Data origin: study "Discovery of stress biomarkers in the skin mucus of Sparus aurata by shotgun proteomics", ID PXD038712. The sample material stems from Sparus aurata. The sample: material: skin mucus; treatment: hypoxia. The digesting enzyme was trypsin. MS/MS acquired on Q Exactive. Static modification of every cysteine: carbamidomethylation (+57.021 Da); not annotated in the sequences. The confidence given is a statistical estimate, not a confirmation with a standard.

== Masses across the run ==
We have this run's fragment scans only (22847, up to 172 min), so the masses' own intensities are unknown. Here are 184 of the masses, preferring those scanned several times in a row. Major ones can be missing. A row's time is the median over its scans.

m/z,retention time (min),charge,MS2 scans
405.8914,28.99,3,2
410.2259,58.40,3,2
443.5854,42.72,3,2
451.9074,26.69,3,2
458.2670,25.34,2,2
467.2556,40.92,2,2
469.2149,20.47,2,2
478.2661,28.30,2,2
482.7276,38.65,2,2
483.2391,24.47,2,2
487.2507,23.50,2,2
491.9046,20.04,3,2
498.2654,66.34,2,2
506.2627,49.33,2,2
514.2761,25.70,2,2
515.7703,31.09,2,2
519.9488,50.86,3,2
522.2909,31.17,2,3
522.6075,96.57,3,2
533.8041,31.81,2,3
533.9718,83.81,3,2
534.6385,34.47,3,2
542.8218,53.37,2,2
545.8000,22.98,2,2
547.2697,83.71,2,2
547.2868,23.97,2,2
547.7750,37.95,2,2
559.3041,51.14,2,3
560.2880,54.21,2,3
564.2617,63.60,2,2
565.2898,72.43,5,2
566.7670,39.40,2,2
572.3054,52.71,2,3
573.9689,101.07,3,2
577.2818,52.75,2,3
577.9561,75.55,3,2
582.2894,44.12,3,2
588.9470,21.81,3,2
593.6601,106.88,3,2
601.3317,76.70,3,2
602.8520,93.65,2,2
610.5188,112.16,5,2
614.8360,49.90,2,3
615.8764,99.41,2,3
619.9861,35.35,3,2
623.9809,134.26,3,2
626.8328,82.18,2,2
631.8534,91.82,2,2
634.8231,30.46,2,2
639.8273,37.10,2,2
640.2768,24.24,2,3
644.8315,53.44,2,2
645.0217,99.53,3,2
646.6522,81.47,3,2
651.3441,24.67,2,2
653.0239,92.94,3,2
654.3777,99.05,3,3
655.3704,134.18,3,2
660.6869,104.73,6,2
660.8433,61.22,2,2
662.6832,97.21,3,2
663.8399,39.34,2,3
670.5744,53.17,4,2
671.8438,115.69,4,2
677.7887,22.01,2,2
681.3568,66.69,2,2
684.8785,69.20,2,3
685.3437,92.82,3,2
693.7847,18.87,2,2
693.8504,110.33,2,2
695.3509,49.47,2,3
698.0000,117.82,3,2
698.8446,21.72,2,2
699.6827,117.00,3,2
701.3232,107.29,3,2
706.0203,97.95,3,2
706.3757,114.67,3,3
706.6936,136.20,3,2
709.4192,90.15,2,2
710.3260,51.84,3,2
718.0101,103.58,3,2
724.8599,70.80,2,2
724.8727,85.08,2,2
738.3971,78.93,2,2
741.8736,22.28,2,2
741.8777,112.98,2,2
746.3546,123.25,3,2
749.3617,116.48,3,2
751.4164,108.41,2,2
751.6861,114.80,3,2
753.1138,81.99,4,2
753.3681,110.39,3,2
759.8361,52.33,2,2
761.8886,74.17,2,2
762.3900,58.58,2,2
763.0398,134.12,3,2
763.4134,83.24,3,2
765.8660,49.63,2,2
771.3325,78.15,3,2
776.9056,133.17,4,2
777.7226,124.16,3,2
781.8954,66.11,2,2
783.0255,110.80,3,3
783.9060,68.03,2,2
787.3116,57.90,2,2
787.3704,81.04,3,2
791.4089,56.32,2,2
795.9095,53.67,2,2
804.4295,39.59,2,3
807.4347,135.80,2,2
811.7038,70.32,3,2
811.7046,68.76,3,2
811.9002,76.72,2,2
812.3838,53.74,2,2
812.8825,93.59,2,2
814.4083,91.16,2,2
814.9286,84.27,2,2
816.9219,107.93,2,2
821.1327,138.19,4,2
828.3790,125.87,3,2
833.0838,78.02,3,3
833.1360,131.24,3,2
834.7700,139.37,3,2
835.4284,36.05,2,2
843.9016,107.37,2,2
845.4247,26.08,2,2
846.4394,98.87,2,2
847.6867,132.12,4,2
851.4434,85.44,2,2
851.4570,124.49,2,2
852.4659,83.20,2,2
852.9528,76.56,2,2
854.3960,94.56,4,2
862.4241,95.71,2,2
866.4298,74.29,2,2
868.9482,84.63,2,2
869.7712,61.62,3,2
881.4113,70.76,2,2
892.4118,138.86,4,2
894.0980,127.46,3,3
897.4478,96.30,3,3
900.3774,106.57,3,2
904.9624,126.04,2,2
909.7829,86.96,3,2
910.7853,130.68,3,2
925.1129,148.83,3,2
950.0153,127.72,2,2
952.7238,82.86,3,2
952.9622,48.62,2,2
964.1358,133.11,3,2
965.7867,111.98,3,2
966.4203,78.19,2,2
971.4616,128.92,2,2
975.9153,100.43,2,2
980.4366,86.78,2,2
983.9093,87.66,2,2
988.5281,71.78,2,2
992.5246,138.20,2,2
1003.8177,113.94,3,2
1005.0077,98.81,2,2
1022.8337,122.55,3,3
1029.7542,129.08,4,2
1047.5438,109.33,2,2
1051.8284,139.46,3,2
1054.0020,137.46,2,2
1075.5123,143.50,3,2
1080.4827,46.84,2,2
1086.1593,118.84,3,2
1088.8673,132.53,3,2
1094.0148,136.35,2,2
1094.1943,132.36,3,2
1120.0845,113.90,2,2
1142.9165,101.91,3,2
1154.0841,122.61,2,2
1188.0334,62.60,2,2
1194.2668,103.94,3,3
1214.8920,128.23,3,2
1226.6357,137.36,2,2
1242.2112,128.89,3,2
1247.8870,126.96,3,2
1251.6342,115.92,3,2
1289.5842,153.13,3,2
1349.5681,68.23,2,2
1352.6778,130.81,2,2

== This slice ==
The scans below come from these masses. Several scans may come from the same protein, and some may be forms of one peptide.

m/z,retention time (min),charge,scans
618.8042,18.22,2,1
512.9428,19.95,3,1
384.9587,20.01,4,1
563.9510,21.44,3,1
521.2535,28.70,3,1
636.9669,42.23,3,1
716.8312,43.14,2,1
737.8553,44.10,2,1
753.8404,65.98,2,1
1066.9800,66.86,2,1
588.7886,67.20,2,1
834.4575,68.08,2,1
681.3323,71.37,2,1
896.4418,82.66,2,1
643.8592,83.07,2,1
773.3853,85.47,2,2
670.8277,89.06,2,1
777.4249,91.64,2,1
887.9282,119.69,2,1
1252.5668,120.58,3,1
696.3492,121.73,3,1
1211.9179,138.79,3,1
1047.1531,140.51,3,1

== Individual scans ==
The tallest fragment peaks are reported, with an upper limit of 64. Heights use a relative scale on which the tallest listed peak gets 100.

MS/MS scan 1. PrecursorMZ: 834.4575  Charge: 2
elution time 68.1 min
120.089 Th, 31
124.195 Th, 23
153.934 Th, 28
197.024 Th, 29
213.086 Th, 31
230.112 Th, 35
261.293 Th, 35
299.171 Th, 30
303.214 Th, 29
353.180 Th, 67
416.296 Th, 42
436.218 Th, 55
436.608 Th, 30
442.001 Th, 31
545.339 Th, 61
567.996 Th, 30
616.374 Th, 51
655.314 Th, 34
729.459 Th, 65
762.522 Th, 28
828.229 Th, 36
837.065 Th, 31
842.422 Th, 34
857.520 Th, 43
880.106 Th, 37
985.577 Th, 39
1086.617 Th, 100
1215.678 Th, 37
Assignments:
- int. QT, 230.112
- y2+, 303.214
- b3+, 353.180
- y3+, 416.296
- b4-H2O+, 436.218
- y4+, 545.339
- y5+, 616.374
- y6+, 729.459
- y7+, 857.520
- y8+, 985.577
- y9+, 1086.617
Call: (pyro)-QIQTQTQQLAELRK - confident, 99%
Source protein: Myosin-10-like (myh14, A0A671X426)

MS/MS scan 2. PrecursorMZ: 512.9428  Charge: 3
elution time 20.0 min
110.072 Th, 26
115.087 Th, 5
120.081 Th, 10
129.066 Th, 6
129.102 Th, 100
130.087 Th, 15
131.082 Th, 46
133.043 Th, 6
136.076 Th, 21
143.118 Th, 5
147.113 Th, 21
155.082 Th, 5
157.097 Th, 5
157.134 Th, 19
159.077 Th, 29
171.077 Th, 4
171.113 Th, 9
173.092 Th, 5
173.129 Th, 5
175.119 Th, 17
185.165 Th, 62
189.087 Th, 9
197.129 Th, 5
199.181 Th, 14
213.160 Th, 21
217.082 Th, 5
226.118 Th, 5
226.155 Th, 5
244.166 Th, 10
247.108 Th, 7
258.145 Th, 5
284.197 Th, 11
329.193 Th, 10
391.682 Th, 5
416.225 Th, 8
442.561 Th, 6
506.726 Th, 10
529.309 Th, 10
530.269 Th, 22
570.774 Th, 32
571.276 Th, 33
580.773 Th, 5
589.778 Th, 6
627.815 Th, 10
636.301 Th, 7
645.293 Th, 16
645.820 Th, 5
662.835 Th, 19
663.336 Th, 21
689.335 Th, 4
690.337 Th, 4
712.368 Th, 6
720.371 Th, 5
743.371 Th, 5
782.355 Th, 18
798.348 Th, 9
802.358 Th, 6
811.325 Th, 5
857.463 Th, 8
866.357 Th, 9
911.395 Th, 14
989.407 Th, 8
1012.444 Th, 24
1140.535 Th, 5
Assignments:
- immonium H, 110.072
- y1+, 175.119
- a2+, 185.165
- b2+, 213.160
- b3+, 284.197
- y3+, 329.193
- y7++, 391.682
- y4+, 416.225
- y9++, 506.726
- y5+, 530.269
- y10++, 570.774
- y10++ isotope, 571.276
- y6+, 645.293
- y12++, 662.835
- y12++ isotope, 663.336
- y13++, 712.368
- y7+, 782.355
- y8+, 911.395
- y9+, 1012.444
- y10+, 1140.535
Call: LVAIKTEHDNSPGR - confident, 99%
Source protein: Plakophilin 3a (PKP3, A0A671U3G5)

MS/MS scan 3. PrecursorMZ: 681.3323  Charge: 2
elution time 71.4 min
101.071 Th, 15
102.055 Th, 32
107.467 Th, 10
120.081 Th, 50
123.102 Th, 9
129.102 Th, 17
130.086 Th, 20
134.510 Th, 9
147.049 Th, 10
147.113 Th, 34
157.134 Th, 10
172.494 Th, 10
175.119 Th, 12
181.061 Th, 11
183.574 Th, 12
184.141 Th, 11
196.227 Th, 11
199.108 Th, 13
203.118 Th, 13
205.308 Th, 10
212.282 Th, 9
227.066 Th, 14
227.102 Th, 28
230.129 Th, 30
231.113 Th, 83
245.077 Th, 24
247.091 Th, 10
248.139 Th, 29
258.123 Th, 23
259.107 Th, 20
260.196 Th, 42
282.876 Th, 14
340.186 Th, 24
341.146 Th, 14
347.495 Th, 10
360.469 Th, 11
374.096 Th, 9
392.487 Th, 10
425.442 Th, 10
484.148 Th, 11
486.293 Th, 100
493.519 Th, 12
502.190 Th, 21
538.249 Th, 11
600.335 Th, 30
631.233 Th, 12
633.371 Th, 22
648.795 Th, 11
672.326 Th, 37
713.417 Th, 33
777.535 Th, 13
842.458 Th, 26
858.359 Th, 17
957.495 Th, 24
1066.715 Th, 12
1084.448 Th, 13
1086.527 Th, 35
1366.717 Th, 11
Assignments:
- a1+, 101.071
- immonium E, 102.055
- immonium F, 120.081
- y1-H2O+, 129.102
- y1-NH3+, 130.086
- y1+, 147.113
- int. PE-CO, 199.108
- int. ED-H2O, 227.066
- int. PE, 227.102
- int. ED, 245.077
- a2+, 248.139
- b2-H2O+, 258.123
- b2-NH3+, 259.107
- y2+, 260.196
- int. PEL, 340.186
- int. NPE, 341.146
- y4+, 486.293
- b4-H2O+, 502.190
- y5+, 600.335
- b5-H2O+, 631.233
- prec-H2O++, 672.326
- y6+, 713.417
- y7+, 842.458
- b7-H2O+, 858.359
- y8+, 957.495
- b9-H2O+, 1084.448
- y9+, 1086.527
Call: QFEDELNPELK - confident, 99%
Source protein: Peptidyl-prolyl cis-trans isomerase (PPIL1, A0A671XT14)

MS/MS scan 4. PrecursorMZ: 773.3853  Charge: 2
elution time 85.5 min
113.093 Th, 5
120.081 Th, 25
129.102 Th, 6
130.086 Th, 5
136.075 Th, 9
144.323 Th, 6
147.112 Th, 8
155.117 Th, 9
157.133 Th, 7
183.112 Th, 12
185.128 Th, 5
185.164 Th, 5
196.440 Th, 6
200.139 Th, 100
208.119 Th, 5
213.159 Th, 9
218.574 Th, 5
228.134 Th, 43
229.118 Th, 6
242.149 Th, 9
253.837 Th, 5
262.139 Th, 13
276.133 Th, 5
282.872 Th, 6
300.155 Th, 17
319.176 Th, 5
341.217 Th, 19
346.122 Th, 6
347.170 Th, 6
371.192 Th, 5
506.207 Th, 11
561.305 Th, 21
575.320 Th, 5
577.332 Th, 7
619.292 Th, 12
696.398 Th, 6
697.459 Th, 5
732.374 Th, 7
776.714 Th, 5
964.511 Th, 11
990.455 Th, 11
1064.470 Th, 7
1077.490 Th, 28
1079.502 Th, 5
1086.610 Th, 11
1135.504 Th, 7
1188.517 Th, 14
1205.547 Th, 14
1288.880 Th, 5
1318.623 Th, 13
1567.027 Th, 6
Assignments:
- y1-H2O+, 129.102
- y1-NH3+, 130.086
- y1+, 147.112
- a2+, 200.139
- b2+, 228.134
- int. LD, 229.118
- int. LQ, 242.149
- y2+, 262.139
- b3+, 341.217
- int. SEE, 346.122
- y4+, 506.207
- y5+, 619.292
- y6+, 732.374
- y8+, 990.455
- y9+, 1077.490
- y10-NH3+, 1188.517
- y10+, 1205.547
- y11+, 1318.623
Call: NILQSEELLDEDK - confident, 99%
Source protein: Envoplakin-like (LOC115575925, A0A671U1Y1)

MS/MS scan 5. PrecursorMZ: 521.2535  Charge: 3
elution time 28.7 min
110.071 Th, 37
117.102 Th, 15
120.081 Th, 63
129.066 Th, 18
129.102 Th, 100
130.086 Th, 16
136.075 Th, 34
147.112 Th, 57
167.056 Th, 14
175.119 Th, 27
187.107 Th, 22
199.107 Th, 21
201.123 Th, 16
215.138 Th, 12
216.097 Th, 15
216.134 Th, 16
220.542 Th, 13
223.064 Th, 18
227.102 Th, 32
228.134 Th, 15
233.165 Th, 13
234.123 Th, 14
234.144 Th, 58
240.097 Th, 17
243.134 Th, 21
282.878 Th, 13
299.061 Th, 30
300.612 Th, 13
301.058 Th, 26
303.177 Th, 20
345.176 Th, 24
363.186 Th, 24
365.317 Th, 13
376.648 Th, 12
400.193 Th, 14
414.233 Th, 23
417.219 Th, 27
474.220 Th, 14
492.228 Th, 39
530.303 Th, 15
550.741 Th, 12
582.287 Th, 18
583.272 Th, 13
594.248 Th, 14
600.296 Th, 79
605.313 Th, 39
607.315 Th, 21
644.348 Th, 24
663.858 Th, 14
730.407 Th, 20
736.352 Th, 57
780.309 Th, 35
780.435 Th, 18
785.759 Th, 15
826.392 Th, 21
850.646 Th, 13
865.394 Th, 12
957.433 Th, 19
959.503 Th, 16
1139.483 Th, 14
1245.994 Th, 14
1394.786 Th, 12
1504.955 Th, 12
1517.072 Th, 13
Assignments:
- y1-H2O+, 129.102
- y1-NH3+, 130.086
- y1+, 147.112
- y2-H2O+, 216.134
- y2+, 234.144
- y3-H2O+, 345.176
- y3+, 363.186
- y4-H2O+, 474.220
- y4+, 492.228
- b5-H2O+, 582.287
- b5-NH3+, 583.272
- b5+, 600.296
- y5+, 605.313
- y6+, 736.352
- b7+, 826.392
- y7+, 865.394
- b8+, 957.433
Call: KVEQDPEMLEESK - confident, 99%
Source protein: Envoplakin-like (LOC115575925, A0A671U1Y1)
Further peaks fit a co-eluting peptide: TNCSHAMLNINQR, charge 3, m/z 520.24; its peaks: y1+ 175.119, b2+ 216.097, y2+ 303.177, y3+ 417.219, y4+ 530.303, y5+ 644.348, y8+ 959.503

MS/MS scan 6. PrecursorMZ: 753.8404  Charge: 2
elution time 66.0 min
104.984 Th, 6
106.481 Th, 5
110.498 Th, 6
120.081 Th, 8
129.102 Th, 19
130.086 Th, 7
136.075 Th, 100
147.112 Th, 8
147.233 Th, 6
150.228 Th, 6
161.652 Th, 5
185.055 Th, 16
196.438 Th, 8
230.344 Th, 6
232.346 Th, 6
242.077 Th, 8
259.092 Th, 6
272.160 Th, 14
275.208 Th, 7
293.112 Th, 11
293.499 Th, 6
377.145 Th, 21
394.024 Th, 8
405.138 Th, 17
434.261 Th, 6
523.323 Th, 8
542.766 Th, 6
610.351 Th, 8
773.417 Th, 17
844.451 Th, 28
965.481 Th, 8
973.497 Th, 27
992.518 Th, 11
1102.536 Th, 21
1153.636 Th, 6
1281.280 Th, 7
Assignments:
- immonium F, 120.081
- y1-H2O+, 129.102
- y1-NH3+, 130.086
- immonium Y, 136.075
- y1+, 147.112
- b2+, 185.055
- b3+, 242.077
- int. EE, 259.092
- y2+, 275.208
- int. YE, 293.112
- a4+, 377.145
- b4+, 405.138
- y4+, 523.323
- y9-H2O++, 542.766
- y5+, 610.351
- y6+, 773.417
- y7+, 844.451
- y8+, 973.497
- y9+, 1102.536
Call: SN(-nh3)GYEEAYSTFKK - likely, 75%; anything else - unlikely, 25%
Source protein: Lissencephaly-1 homolog (pafah1b1, A0A671X6F5), if the peptide is right

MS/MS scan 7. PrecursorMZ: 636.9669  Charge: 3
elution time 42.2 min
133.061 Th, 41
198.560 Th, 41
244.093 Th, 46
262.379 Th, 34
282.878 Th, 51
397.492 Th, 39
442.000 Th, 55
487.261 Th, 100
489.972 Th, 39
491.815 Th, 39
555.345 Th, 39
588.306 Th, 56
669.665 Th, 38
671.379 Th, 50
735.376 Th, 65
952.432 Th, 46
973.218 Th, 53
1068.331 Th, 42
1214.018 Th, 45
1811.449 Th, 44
Assignments:
- b2+, 244.093
- y4+, 487.261
- y5+, 588.306
- y6+, 735.376
- y8+, 952.432
Call: DQASGKGEAIGCFTPQSR - probable, 90%
Source protein: Plakophilin 3a (PKP3, A0A671U3G5)

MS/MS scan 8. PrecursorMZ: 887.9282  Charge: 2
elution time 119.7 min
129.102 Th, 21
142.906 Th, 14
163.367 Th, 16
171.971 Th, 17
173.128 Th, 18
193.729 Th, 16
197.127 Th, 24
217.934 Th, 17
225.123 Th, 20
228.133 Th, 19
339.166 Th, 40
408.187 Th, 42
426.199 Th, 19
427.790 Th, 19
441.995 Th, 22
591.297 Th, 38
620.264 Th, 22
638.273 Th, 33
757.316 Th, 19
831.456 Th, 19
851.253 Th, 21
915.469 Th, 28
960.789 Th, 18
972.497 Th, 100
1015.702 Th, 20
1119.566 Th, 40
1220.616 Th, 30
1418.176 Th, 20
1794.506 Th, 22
Assignments:
- y1-H2O+, 129.102
- a2+, 197.127
- b2+, 225.123
- int. LN, 228.133
- b3+, 339.166
- b4-H2O+, 408.187
- b4+, 426.199
- y5+, 591.297
- b6-H2O+, 638.273
- y8+, 915.469
- y9+, 972.497
- y10+, 1119.566
- y11+, 1220.616
Call: (pyro)-QLNSETFGPNLTDVEK - confident, 99%
Source protein: Envoplakin-like (LOC115575925, A0A671U1Y1)

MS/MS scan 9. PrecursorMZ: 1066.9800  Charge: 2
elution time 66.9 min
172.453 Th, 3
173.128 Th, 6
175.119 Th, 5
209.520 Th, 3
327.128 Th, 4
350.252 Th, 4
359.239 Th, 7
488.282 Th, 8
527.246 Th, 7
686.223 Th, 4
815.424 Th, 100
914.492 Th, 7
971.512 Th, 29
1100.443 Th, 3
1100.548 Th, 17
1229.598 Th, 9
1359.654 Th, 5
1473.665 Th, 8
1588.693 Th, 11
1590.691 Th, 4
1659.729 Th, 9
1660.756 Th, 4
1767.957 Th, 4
Assignments:
- a2+, 173.128
- y1+, 175.119
- y3+, 359.239
- y4+, 488.282
- b6-H2O+, 527.246
- y7+, 815.424
- y8+, 914.492
- y9+, 971.512
- y10+, 1100.548
- y11+, 1229.598
- y13+, 1473.665
- y14+, 1588.693
- y15+, 1659.729
Call: SIDGTADDEEEGVPTEEAIR - confident, 99%
Source protein: PDS5 cohesin associated factor B (PDS5B, A0A671XSJ4)

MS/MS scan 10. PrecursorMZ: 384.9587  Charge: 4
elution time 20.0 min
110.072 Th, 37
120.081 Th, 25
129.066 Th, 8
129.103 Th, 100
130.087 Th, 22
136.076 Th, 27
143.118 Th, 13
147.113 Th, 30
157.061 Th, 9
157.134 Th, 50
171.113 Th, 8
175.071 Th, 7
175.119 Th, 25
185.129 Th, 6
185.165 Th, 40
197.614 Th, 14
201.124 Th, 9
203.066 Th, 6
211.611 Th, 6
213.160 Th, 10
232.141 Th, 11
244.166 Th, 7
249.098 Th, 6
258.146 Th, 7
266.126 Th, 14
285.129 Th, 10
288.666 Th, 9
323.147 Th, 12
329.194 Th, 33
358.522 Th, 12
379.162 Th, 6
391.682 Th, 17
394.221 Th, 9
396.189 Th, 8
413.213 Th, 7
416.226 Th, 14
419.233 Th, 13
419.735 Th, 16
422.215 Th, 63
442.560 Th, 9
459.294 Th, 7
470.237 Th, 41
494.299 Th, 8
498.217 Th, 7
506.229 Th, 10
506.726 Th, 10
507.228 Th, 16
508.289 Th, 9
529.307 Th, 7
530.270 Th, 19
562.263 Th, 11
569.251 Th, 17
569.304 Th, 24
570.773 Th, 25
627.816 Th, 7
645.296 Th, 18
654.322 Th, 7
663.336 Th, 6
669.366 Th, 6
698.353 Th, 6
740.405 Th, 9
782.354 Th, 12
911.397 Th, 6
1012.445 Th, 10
The same neutral mass as scan 2, at another charge and at about the same time. Shared peaks include that scan's y5+, y6+, y7+, y7++, y8+, y9+, y9++ and y10++.
Assignments:
- immonium H, 110.072
- y1+, 175.119
- a2+, 185.165
- b2+, 213.160
- y2+, 232.141
- y3+, 329.194
- y7++, 391.682
- y4+, 416.226
- y9-NH3++, 498.217
- y9++, 506.726
- y5+, 530.270
- y10-NH3++, 562.263
- y10++, 570.773
- y6+, 645.296
- y12-NH3++, 654.322
- y7+, 782.354
- y8+, 911.397
- y9+, 1012.445
Call: LVAIKTEHDNSPGR - confident, 99%
Source protein: Plakophilin 3a (PKP3, A0A671U3G5)

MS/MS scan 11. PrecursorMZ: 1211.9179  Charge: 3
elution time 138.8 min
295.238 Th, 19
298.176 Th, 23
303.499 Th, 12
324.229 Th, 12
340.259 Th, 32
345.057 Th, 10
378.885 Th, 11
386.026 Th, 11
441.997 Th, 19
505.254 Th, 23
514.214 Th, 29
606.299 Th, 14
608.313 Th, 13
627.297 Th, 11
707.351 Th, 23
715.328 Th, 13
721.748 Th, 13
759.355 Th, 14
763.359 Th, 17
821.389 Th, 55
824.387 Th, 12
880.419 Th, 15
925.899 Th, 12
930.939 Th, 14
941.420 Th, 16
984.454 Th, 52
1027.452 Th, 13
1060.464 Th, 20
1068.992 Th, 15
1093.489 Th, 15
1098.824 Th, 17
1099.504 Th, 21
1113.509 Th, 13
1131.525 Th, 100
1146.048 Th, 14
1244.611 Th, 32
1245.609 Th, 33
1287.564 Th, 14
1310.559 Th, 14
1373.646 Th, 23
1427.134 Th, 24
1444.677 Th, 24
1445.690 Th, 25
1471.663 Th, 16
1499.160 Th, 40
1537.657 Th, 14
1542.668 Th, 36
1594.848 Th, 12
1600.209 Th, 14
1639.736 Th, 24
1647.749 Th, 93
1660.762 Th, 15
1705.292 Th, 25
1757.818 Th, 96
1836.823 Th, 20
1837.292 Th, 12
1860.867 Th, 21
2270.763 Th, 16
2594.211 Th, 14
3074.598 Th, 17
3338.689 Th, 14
Assignments:
- int. PLS, 298.176
- int. LIP, 324.229
- b3+, 340.259
- y4+, 505.254
- int. PSEAE, 514.214
- y5+, 606.299
- int. PSEAEI, 627.297
- y6+, 707.351
- y7+, 821.389
- y8+, 984.454
- y30+++, 1098.824
- y9-H2O+, 1113.509
- y9+, 1131.525
- y10+, 1244.611
- y10+ isotope, 1245.609
- y11+, 1373.646
- y25++, 1427.134
- y12+, 1444.677
- y12+ isotope, 1445.690
- y27++, 1499.160
- y28++, 1542.668
- y30++, 1647.749
- y14+, 1660.762
- y15+, 1757.818
Call: ILIPLSGSSGETNEVQQTPSEAEIFYNTTGCLR and a sodium ion in place of a proton (+21.982 Da), position not fixed by the fragments - possible, 40%; anything else - possible, 60%
Source protein: Plakophilin 3a (PKP3, A0A671U3G5), if the peptide is right

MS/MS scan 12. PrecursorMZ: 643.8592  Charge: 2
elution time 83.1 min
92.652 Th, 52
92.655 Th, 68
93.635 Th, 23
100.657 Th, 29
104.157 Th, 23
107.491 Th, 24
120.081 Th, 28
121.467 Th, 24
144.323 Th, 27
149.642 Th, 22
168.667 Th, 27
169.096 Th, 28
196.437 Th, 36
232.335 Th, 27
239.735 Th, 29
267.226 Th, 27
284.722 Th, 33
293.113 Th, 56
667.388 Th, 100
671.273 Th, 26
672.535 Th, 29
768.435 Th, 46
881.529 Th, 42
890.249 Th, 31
Assignments:
- b2+, 293.113
- y6+, 667.388
- y7+, 768.435
- y8+, 881.529
Call: YEILTPNAIPR - probable, 90%
Source protein: Myosin-10-like (myh14, A0A671X426)

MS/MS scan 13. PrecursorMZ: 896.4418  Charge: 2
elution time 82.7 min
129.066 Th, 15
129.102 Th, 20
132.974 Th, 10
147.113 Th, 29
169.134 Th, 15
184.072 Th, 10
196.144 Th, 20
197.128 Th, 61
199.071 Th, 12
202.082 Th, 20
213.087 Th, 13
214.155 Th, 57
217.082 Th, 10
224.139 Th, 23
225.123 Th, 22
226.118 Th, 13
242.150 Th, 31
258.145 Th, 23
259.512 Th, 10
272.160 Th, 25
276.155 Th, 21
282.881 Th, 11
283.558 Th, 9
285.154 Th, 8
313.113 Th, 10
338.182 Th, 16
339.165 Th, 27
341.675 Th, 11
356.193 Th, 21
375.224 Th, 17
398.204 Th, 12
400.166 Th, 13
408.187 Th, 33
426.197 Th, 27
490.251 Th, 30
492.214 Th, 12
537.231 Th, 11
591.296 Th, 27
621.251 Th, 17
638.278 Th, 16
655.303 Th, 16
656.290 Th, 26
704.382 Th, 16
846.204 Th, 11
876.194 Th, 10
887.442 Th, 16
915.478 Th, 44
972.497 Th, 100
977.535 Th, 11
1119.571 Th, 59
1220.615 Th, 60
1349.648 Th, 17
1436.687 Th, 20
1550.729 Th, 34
Against scan 8, this peptide measures about 17.03 Da heavier. Shared peaks include scan 8's y5+, y8+, y9+, y10+ and y11+. Shifted by that mass: that scan's b2+ to 242.150, b3+ to 356.193.
Assignments:
- y1-H2O+, 129.102
- y1+, 147.113
- int. NS-H2O, 184.072
- int. SE-H2O, 199.071
- int. NS, 202.082
- a2+, 214.155
- int. SE, 217.082
- b2-H2O+, 224.139
- b2-NH3+, 225.123
- b2+, 242.150
- y2-H2O+, 258.145
- y2+, 276.155
- b3-H2O+, 338.182
- b3-NH3+, 339.165
- b3+, 356.193
- y3+, 375.224
- b4-NH3+, 426.197
- y4+, 490.251
- y5+, 591.296
- b6-H2O+, 655.303
- b6-NH3+, 656.290
- y6+, 704.382
- prec-H2O++, 887.442
- y8+, 915.478
- y9+, 972.497
- y10+, 1119.571
- y11+, 1220.615
- y12+, 1349.648
- y13+, 1436.687
- y14+, 1550.729
Call: QLNSETFGPNLTDVEK - confident, 99%
Source protein: Envoplakin-like (LOC115575925, A0A671U1Y1)

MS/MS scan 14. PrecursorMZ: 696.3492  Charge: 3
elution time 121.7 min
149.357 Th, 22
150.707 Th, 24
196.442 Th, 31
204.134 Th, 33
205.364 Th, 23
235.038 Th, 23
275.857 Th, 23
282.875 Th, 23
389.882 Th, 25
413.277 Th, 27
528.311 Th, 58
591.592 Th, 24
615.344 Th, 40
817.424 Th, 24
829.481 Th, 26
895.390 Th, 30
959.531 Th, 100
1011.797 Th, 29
Assignments:
- y2+, 204.134
- y5+, 528.311
- y6+, 615.344
- y8+, 829.481
Call: DKPSYDEIFYTLSPINGK - possible, 60%; anything else - possible, 40%
Source protein: EH domain-containing protein 1 (EHD1, A0A671WGY5), if the peptide is right

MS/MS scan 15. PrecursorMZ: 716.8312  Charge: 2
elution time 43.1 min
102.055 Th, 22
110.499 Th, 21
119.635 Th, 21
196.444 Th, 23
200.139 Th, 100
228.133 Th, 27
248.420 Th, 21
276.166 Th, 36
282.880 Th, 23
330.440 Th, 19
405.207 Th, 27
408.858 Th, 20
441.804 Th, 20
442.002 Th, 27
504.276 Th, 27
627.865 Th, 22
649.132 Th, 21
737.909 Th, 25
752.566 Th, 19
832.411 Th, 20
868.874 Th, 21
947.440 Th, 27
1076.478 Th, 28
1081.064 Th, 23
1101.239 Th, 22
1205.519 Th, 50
Assignments:
- immonium E, 102.055
- a2+, 200.139
- b2+, 228.133
- y2+, 276.166
- y3+, 405.207
- y4+, 504.276
- y7+, 832.411
- y8+, 947.440
- y9+, 1076.478
- y10+, 1205.519
Call: NLEEDEQAVETR - confident, 99%
Source protein: Trichohyalin-like (LOC115580185, A0A671TIU8)

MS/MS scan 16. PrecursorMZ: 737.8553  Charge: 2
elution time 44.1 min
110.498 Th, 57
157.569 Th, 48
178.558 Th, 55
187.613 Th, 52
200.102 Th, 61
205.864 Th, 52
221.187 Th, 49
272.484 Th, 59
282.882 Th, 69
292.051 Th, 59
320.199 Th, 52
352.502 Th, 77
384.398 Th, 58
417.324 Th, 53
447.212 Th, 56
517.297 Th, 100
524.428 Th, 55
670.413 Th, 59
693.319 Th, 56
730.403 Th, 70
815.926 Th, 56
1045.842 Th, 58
Assignments:
- b3+, 200.102
- y4+, 517.297
- y13-H2O++, 693.319
- y6+, 730.403
Call: AGAESDDVNVLQEK - possible, 60%; anything else - possible, 40%
Source protein: Microtubule actin crosslinking factor 1 (MACF1, A0A671XCI9), if the peptide is right

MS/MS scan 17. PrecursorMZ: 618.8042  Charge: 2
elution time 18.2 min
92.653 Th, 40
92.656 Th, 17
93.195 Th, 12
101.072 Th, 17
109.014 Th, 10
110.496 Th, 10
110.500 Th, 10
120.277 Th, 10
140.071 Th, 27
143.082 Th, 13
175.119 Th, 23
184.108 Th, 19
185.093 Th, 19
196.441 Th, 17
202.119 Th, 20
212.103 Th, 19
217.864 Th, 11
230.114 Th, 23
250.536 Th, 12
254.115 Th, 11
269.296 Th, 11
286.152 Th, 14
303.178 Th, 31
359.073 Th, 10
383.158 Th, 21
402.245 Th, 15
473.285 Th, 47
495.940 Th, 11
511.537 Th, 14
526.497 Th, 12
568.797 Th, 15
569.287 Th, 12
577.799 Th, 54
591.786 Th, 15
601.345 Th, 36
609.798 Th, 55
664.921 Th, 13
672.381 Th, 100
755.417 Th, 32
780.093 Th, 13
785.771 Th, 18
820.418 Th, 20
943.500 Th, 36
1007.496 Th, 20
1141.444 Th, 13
Assignments:
- a1+, 101.072
- y1+, 175.119
- a2+, 202.119
- b2-H2O+, 212.103
- b2+, 230.114
- y2-NH3+, 286.152
- y2+, 303.178
- y3+, 402.245
- y4+, 473.285
- y5+, 601.345
- prec-H2O++, 609.798
- y6+, 672.381
- y7-CH4SO+, 755.417
- y9-CH4SO+, 943.500
- y9+, 1007.496
Call: QTSTM(ox)AQAVQR - confident, 99%
Source protein: Envoplakin-like (LOC115575925, A0A671U1Y1)

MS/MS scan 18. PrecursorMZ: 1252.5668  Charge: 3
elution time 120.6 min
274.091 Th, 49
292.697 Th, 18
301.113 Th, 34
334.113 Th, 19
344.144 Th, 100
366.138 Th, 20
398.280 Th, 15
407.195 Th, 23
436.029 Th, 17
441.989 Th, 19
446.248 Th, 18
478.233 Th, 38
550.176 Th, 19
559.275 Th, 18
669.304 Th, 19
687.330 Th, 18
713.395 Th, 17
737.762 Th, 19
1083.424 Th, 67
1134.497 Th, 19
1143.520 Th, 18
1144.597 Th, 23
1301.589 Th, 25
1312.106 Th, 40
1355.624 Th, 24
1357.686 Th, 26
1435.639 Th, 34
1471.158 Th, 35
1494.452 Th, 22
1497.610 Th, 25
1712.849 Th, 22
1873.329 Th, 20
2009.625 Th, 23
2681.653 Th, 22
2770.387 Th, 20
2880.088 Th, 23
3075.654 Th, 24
Assignments:
- b3+, 344.144
- b6-H2O+, 669.304
- y18-NH3++, 1134.497
- y9+, 1144.597
- y21++, 1312.106
- y22++, 1355.624
- y23++, 1435.639
- y24++, 1471.158
Call: DLDLTEQACSPLQQSFNEYCPDIQRQEDEVK - possible, 60%; anything else - possible, 40%
Source protein: Envoplakin-like (LOC115575925, A0A671U1Y1), if the peptide is right

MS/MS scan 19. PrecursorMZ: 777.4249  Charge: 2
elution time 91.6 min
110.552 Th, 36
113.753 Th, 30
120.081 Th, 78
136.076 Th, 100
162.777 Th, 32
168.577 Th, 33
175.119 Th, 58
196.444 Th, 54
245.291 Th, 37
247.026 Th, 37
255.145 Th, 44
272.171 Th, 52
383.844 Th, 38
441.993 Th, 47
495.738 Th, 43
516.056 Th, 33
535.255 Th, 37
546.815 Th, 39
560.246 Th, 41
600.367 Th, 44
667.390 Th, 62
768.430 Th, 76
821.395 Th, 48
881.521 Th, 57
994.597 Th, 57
Relative to scan 12, this peptide measures about 267.13 Da heavier. Shared peaks include that scan's y6+, y7+ and y8+. Shifted by that mass: scan 12's b2+ to 560.246 (b4+ here).
Assignments:
- immonium Y, 136.076
- y1+, 175.119
- y2-NH3+, 255.145
- y2+, 272.171
- b4+, 560.246
- y6+, 667.390
- y7+, 768.430
- y8+, 881.521
- y9+, 994.597
Call: (pyro)-QRYEILTPNAIPR - confident, 99%
Source protein: Myosin-10-like (myh14, A0A671X426)

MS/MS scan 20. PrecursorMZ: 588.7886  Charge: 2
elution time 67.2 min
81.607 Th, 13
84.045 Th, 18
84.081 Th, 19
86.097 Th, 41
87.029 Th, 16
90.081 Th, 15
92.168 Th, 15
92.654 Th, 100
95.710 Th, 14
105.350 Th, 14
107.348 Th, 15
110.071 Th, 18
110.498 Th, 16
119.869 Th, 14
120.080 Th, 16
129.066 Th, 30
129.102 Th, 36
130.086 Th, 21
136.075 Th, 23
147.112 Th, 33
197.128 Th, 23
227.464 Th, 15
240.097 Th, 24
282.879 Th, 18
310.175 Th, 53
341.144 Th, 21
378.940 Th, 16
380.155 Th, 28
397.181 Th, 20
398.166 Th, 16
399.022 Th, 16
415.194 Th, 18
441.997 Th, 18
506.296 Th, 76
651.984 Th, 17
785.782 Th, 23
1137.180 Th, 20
Assignments:
- a1+, 84.045
- immonium K-NH3, 84.081
- immonium L/I, 86.097
- y1-H2O+, 129.102
- y1-NH3+, 130.086
- immonium Y, 136.075
- y1+, 147.112
- b2+, 240.097
- y2+, 310.175
- b3+, 341.144
- b4-H2O+, 380.155
- b4+, 398.166
- y4+, 506.296
Call: (pyro)-QQTGCLPVYK - confident, 99%
Source protein: Septin-type G domain-containing protein (A0A671X106)

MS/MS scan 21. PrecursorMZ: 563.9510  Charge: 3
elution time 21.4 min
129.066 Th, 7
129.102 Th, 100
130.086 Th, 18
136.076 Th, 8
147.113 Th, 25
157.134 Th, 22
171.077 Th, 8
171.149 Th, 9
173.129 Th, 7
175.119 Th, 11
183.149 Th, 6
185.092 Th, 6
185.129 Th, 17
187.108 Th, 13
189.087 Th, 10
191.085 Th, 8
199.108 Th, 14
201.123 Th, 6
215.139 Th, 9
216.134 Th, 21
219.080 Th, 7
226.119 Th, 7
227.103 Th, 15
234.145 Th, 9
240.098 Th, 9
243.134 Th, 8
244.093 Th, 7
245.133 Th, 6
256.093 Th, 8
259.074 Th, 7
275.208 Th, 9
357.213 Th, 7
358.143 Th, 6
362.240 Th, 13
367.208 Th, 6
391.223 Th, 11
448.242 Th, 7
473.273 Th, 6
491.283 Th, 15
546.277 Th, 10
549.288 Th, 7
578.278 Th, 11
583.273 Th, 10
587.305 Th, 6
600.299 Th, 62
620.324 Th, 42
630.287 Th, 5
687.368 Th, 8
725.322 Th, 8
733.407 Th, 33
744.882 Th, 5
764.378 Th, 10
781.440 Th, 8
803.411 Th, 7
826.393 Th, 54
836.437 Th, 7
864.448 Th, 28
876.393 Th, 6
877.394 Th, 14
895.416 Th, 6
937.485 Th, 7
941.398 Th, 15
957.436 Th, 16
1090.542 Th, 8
Compared with scan 5, the neutral mass is about 128.09 Da heavier. Shared peaks include that scan's b5+, b7+, b8+ and y1+. Shifted by that mass: that scan's y2+ to 362.240 (y3+ here), y3+ to 491.283 (y4+ here), y4+ to 620.324 (y5+ here), y5+ to 733.407 (y6+ here), y6+ to 864.448 (y7+ here).
Assignments:
- y1-H2O+, 129.102
- y1-NH3+, 130.086
- y1+, 147.113
- y2+, 275.208
- b3+, 357.213
- int. PEM, 358.143
- y3+, 362.240
- y6++, 367.208
- y4-H2O+, 473.273
- y4+, 491.283
- b5-NH3+, 583.273
- b5+, 600.299
- y5+, 620.324
- y6+, 733.407
- b7+, 826.393
- y7+, 864.448
- b8+, 957.436
- y9+, 1090.542
Call: KVEQDPEMLEESKK - confident, 99%
Source protein: Envoplakin-like (LOC115575925, A0A671U1Y1)

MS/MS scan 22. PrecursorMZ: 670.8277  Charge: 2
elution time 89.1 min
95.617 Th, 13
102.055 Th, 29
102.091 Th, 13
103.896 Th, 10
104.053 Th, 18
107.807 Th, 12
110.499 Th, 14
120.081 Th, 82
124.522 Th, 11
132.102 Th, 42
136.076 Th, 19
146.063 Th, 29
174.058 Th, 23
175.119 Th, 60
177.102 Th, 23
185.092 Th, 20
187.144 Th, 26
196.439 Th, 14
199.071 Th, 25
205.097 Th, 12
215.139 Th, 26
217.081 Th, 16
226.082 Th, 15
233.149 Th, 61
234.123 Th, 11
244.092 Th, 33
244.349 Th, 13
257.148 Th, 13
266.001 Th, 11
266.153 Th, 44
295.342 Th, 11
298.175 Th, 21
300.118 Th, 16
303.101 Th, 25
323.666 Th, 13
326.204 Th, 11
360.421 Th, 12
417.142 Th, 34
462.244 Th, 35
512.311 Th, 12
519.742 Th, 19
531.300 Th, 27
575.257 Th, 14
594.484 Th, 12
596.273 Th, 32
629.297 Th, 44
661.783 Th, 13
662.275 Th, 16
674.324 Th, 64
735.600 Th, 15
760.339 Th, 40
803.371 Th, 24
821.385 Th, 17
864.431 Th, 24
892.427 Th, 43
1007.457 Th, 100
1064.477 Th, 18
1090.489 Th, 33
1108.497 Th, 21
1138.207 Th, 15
Assignments:
- immonium F, 120.081
- y1+, 132.102
- a2+, 177.102
- int. DT-H2O, 199.071
- b2+, 205.097
- y2-H2O+, 215.139
- int. DT, 217.081
- y2+, 233.149
- b4+, 462.244
- b11-H2O++, 596.273
- b6+, 674.324
- b7+, 821.385
- a8+, 864.431
- b8+, 892.427
- b9+, 1007.457
- b10-H2O+, 1090.489
- b10+, 1108.497
Call: GFTRPDFADTTI - confident, 99%
Source protein: Plakophilin 3a (PKP3, A0A671U3G5)

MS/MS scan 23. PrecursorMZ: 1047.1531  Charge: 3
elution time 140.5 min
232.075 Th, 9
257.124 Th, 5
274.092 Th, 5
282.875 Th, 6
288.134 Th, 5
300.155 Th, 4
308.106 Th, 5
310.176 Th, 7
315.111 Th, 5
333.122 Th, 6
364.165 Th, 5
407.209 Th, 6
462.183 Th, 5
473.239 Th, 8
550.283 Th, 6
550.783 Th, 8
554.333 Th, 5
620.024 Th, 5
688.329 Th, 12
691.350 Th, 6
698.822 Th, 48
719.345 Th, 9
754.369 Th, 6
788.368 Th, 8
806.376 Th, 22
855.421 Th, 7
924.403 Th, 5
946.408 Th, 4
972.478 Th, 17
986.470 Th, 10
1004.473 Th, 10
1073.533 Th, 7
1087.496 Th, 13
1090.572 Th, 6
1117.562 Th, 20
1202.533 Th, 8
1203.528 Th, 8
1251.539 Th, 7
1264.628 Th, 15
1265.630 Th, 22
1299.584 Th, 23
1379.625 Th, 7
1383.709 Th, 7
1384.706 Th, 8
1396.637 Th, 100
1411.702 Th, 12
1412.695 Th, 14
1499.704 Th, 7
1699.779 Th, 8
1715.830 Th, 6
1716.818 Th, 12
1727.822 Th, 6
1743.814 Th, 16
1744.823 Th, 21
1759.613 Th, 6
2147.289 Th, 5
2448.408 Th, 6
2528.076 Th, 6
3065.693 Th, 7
Assignments: none made
Call: no peptide assigned

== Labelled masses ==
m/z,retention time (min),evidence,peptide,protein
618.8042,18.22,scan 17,QTSTM(ox)AQAVQR,Envoplakin-like (A0A671U1Y1)
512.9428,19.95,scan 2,LVAIKTEHDNSPGR,PKP3
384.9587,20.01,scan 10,LVAIKTEHDNSPGR,PKP3
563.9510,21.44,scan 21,KVEQDPEMLEESKK,Envoplakin-like (A0A671U1Y1)
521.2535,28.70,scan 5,KVEQDPEMLEESK,Envoplakin-like (A0A671U1Y1)
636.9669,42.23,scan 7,DQASGKGEAIGCFTPQSR,PKP3
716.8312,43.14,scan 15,NLEEDEQAVETR,Trichohyalin-like (A0A671TIU8)
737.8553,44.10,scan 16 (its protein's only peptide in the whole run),AGAESDDVNVLQEK (uncertain),"MACF1, if the peptide is right (rests on one peptide)"
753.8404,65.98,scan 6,SN(-nh3)GYEEAYSTFKK (uncertain),"pafah1b1, if the peptide is right"
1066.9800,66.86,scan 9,SIDGTADDEEEGVPTEEAIR,PDS5B
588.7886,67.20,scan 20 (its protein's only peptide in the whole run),(pyro)-QQTGCLPVYK,Septin-type G domain-containing protein (A0A671X106) (rests on one peptide)
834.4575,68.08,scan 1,(pyro)-QIQTQTQQLAELRK,myh14
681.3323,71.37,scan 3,QFEDELNPELK,PPIL1
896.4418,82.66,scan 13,QLNSETFGPNLTDVEK,Envoplakin-like (A0A671U1Y1)
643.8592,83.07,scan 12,YEILTPNAIPR,myh14
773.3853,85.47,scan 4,NILQSEELLDEDK,Envoplakin-like (A0A671U1Y1)
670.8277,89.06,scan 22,GFTRPDFADTTI,PKP3
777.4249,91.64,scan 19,(pyro)-QRYEILTPNAIPR,myh14
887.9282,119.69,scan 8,(pyro)-QLNSETFGPNLTDVEK,Envoplakin-like (A0A671U1Y1)
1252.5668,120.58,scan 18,DLDLTEQACSPLQQSFNEYCPDIQRQEDEVK (uncertain),"Envoplakin-like (A0A671U1Y1), if the peptide is right"
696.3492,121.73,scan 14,DKPSYDEIFYTLSPINGK (uncertain),"EHD1, if the peptide is right"
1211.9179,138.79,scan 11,"ILIPLSGSSGETNEVQQTPSEAEIFYNTTGCLR and a sodium ion in place of a proton (+21.982 Da), position not fixed by the fragments (only a guess)","PKP3, if the peptide is right"
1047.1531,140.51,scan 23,unassigned,-

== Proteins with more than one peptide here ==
- Scans 1, 12 and 19: 3 peptides of Myosin-10-like (myh14, A0A671X426). These scans cover residues 770-782 and 1409-1422 of its 2039 residues.
- Scans 2, 7, 10 and 22: 3 peptides of Plakophilin 3a (PKP3, A0A671U3G5). These scans cover residues 608-625, 797-810 and 838-849 of its 849 residues. Scan 11 may belong here too.
- Scans 4, 5, 8, 13, 17 and 21: 5 peptides of Envoplakin-like (LOC115575925, A0A671U1Y1). These scans cover residues 35-47, 140-155, 829-839 and 1124-1137 of its 2057 residues. Scan 18 may belong here too.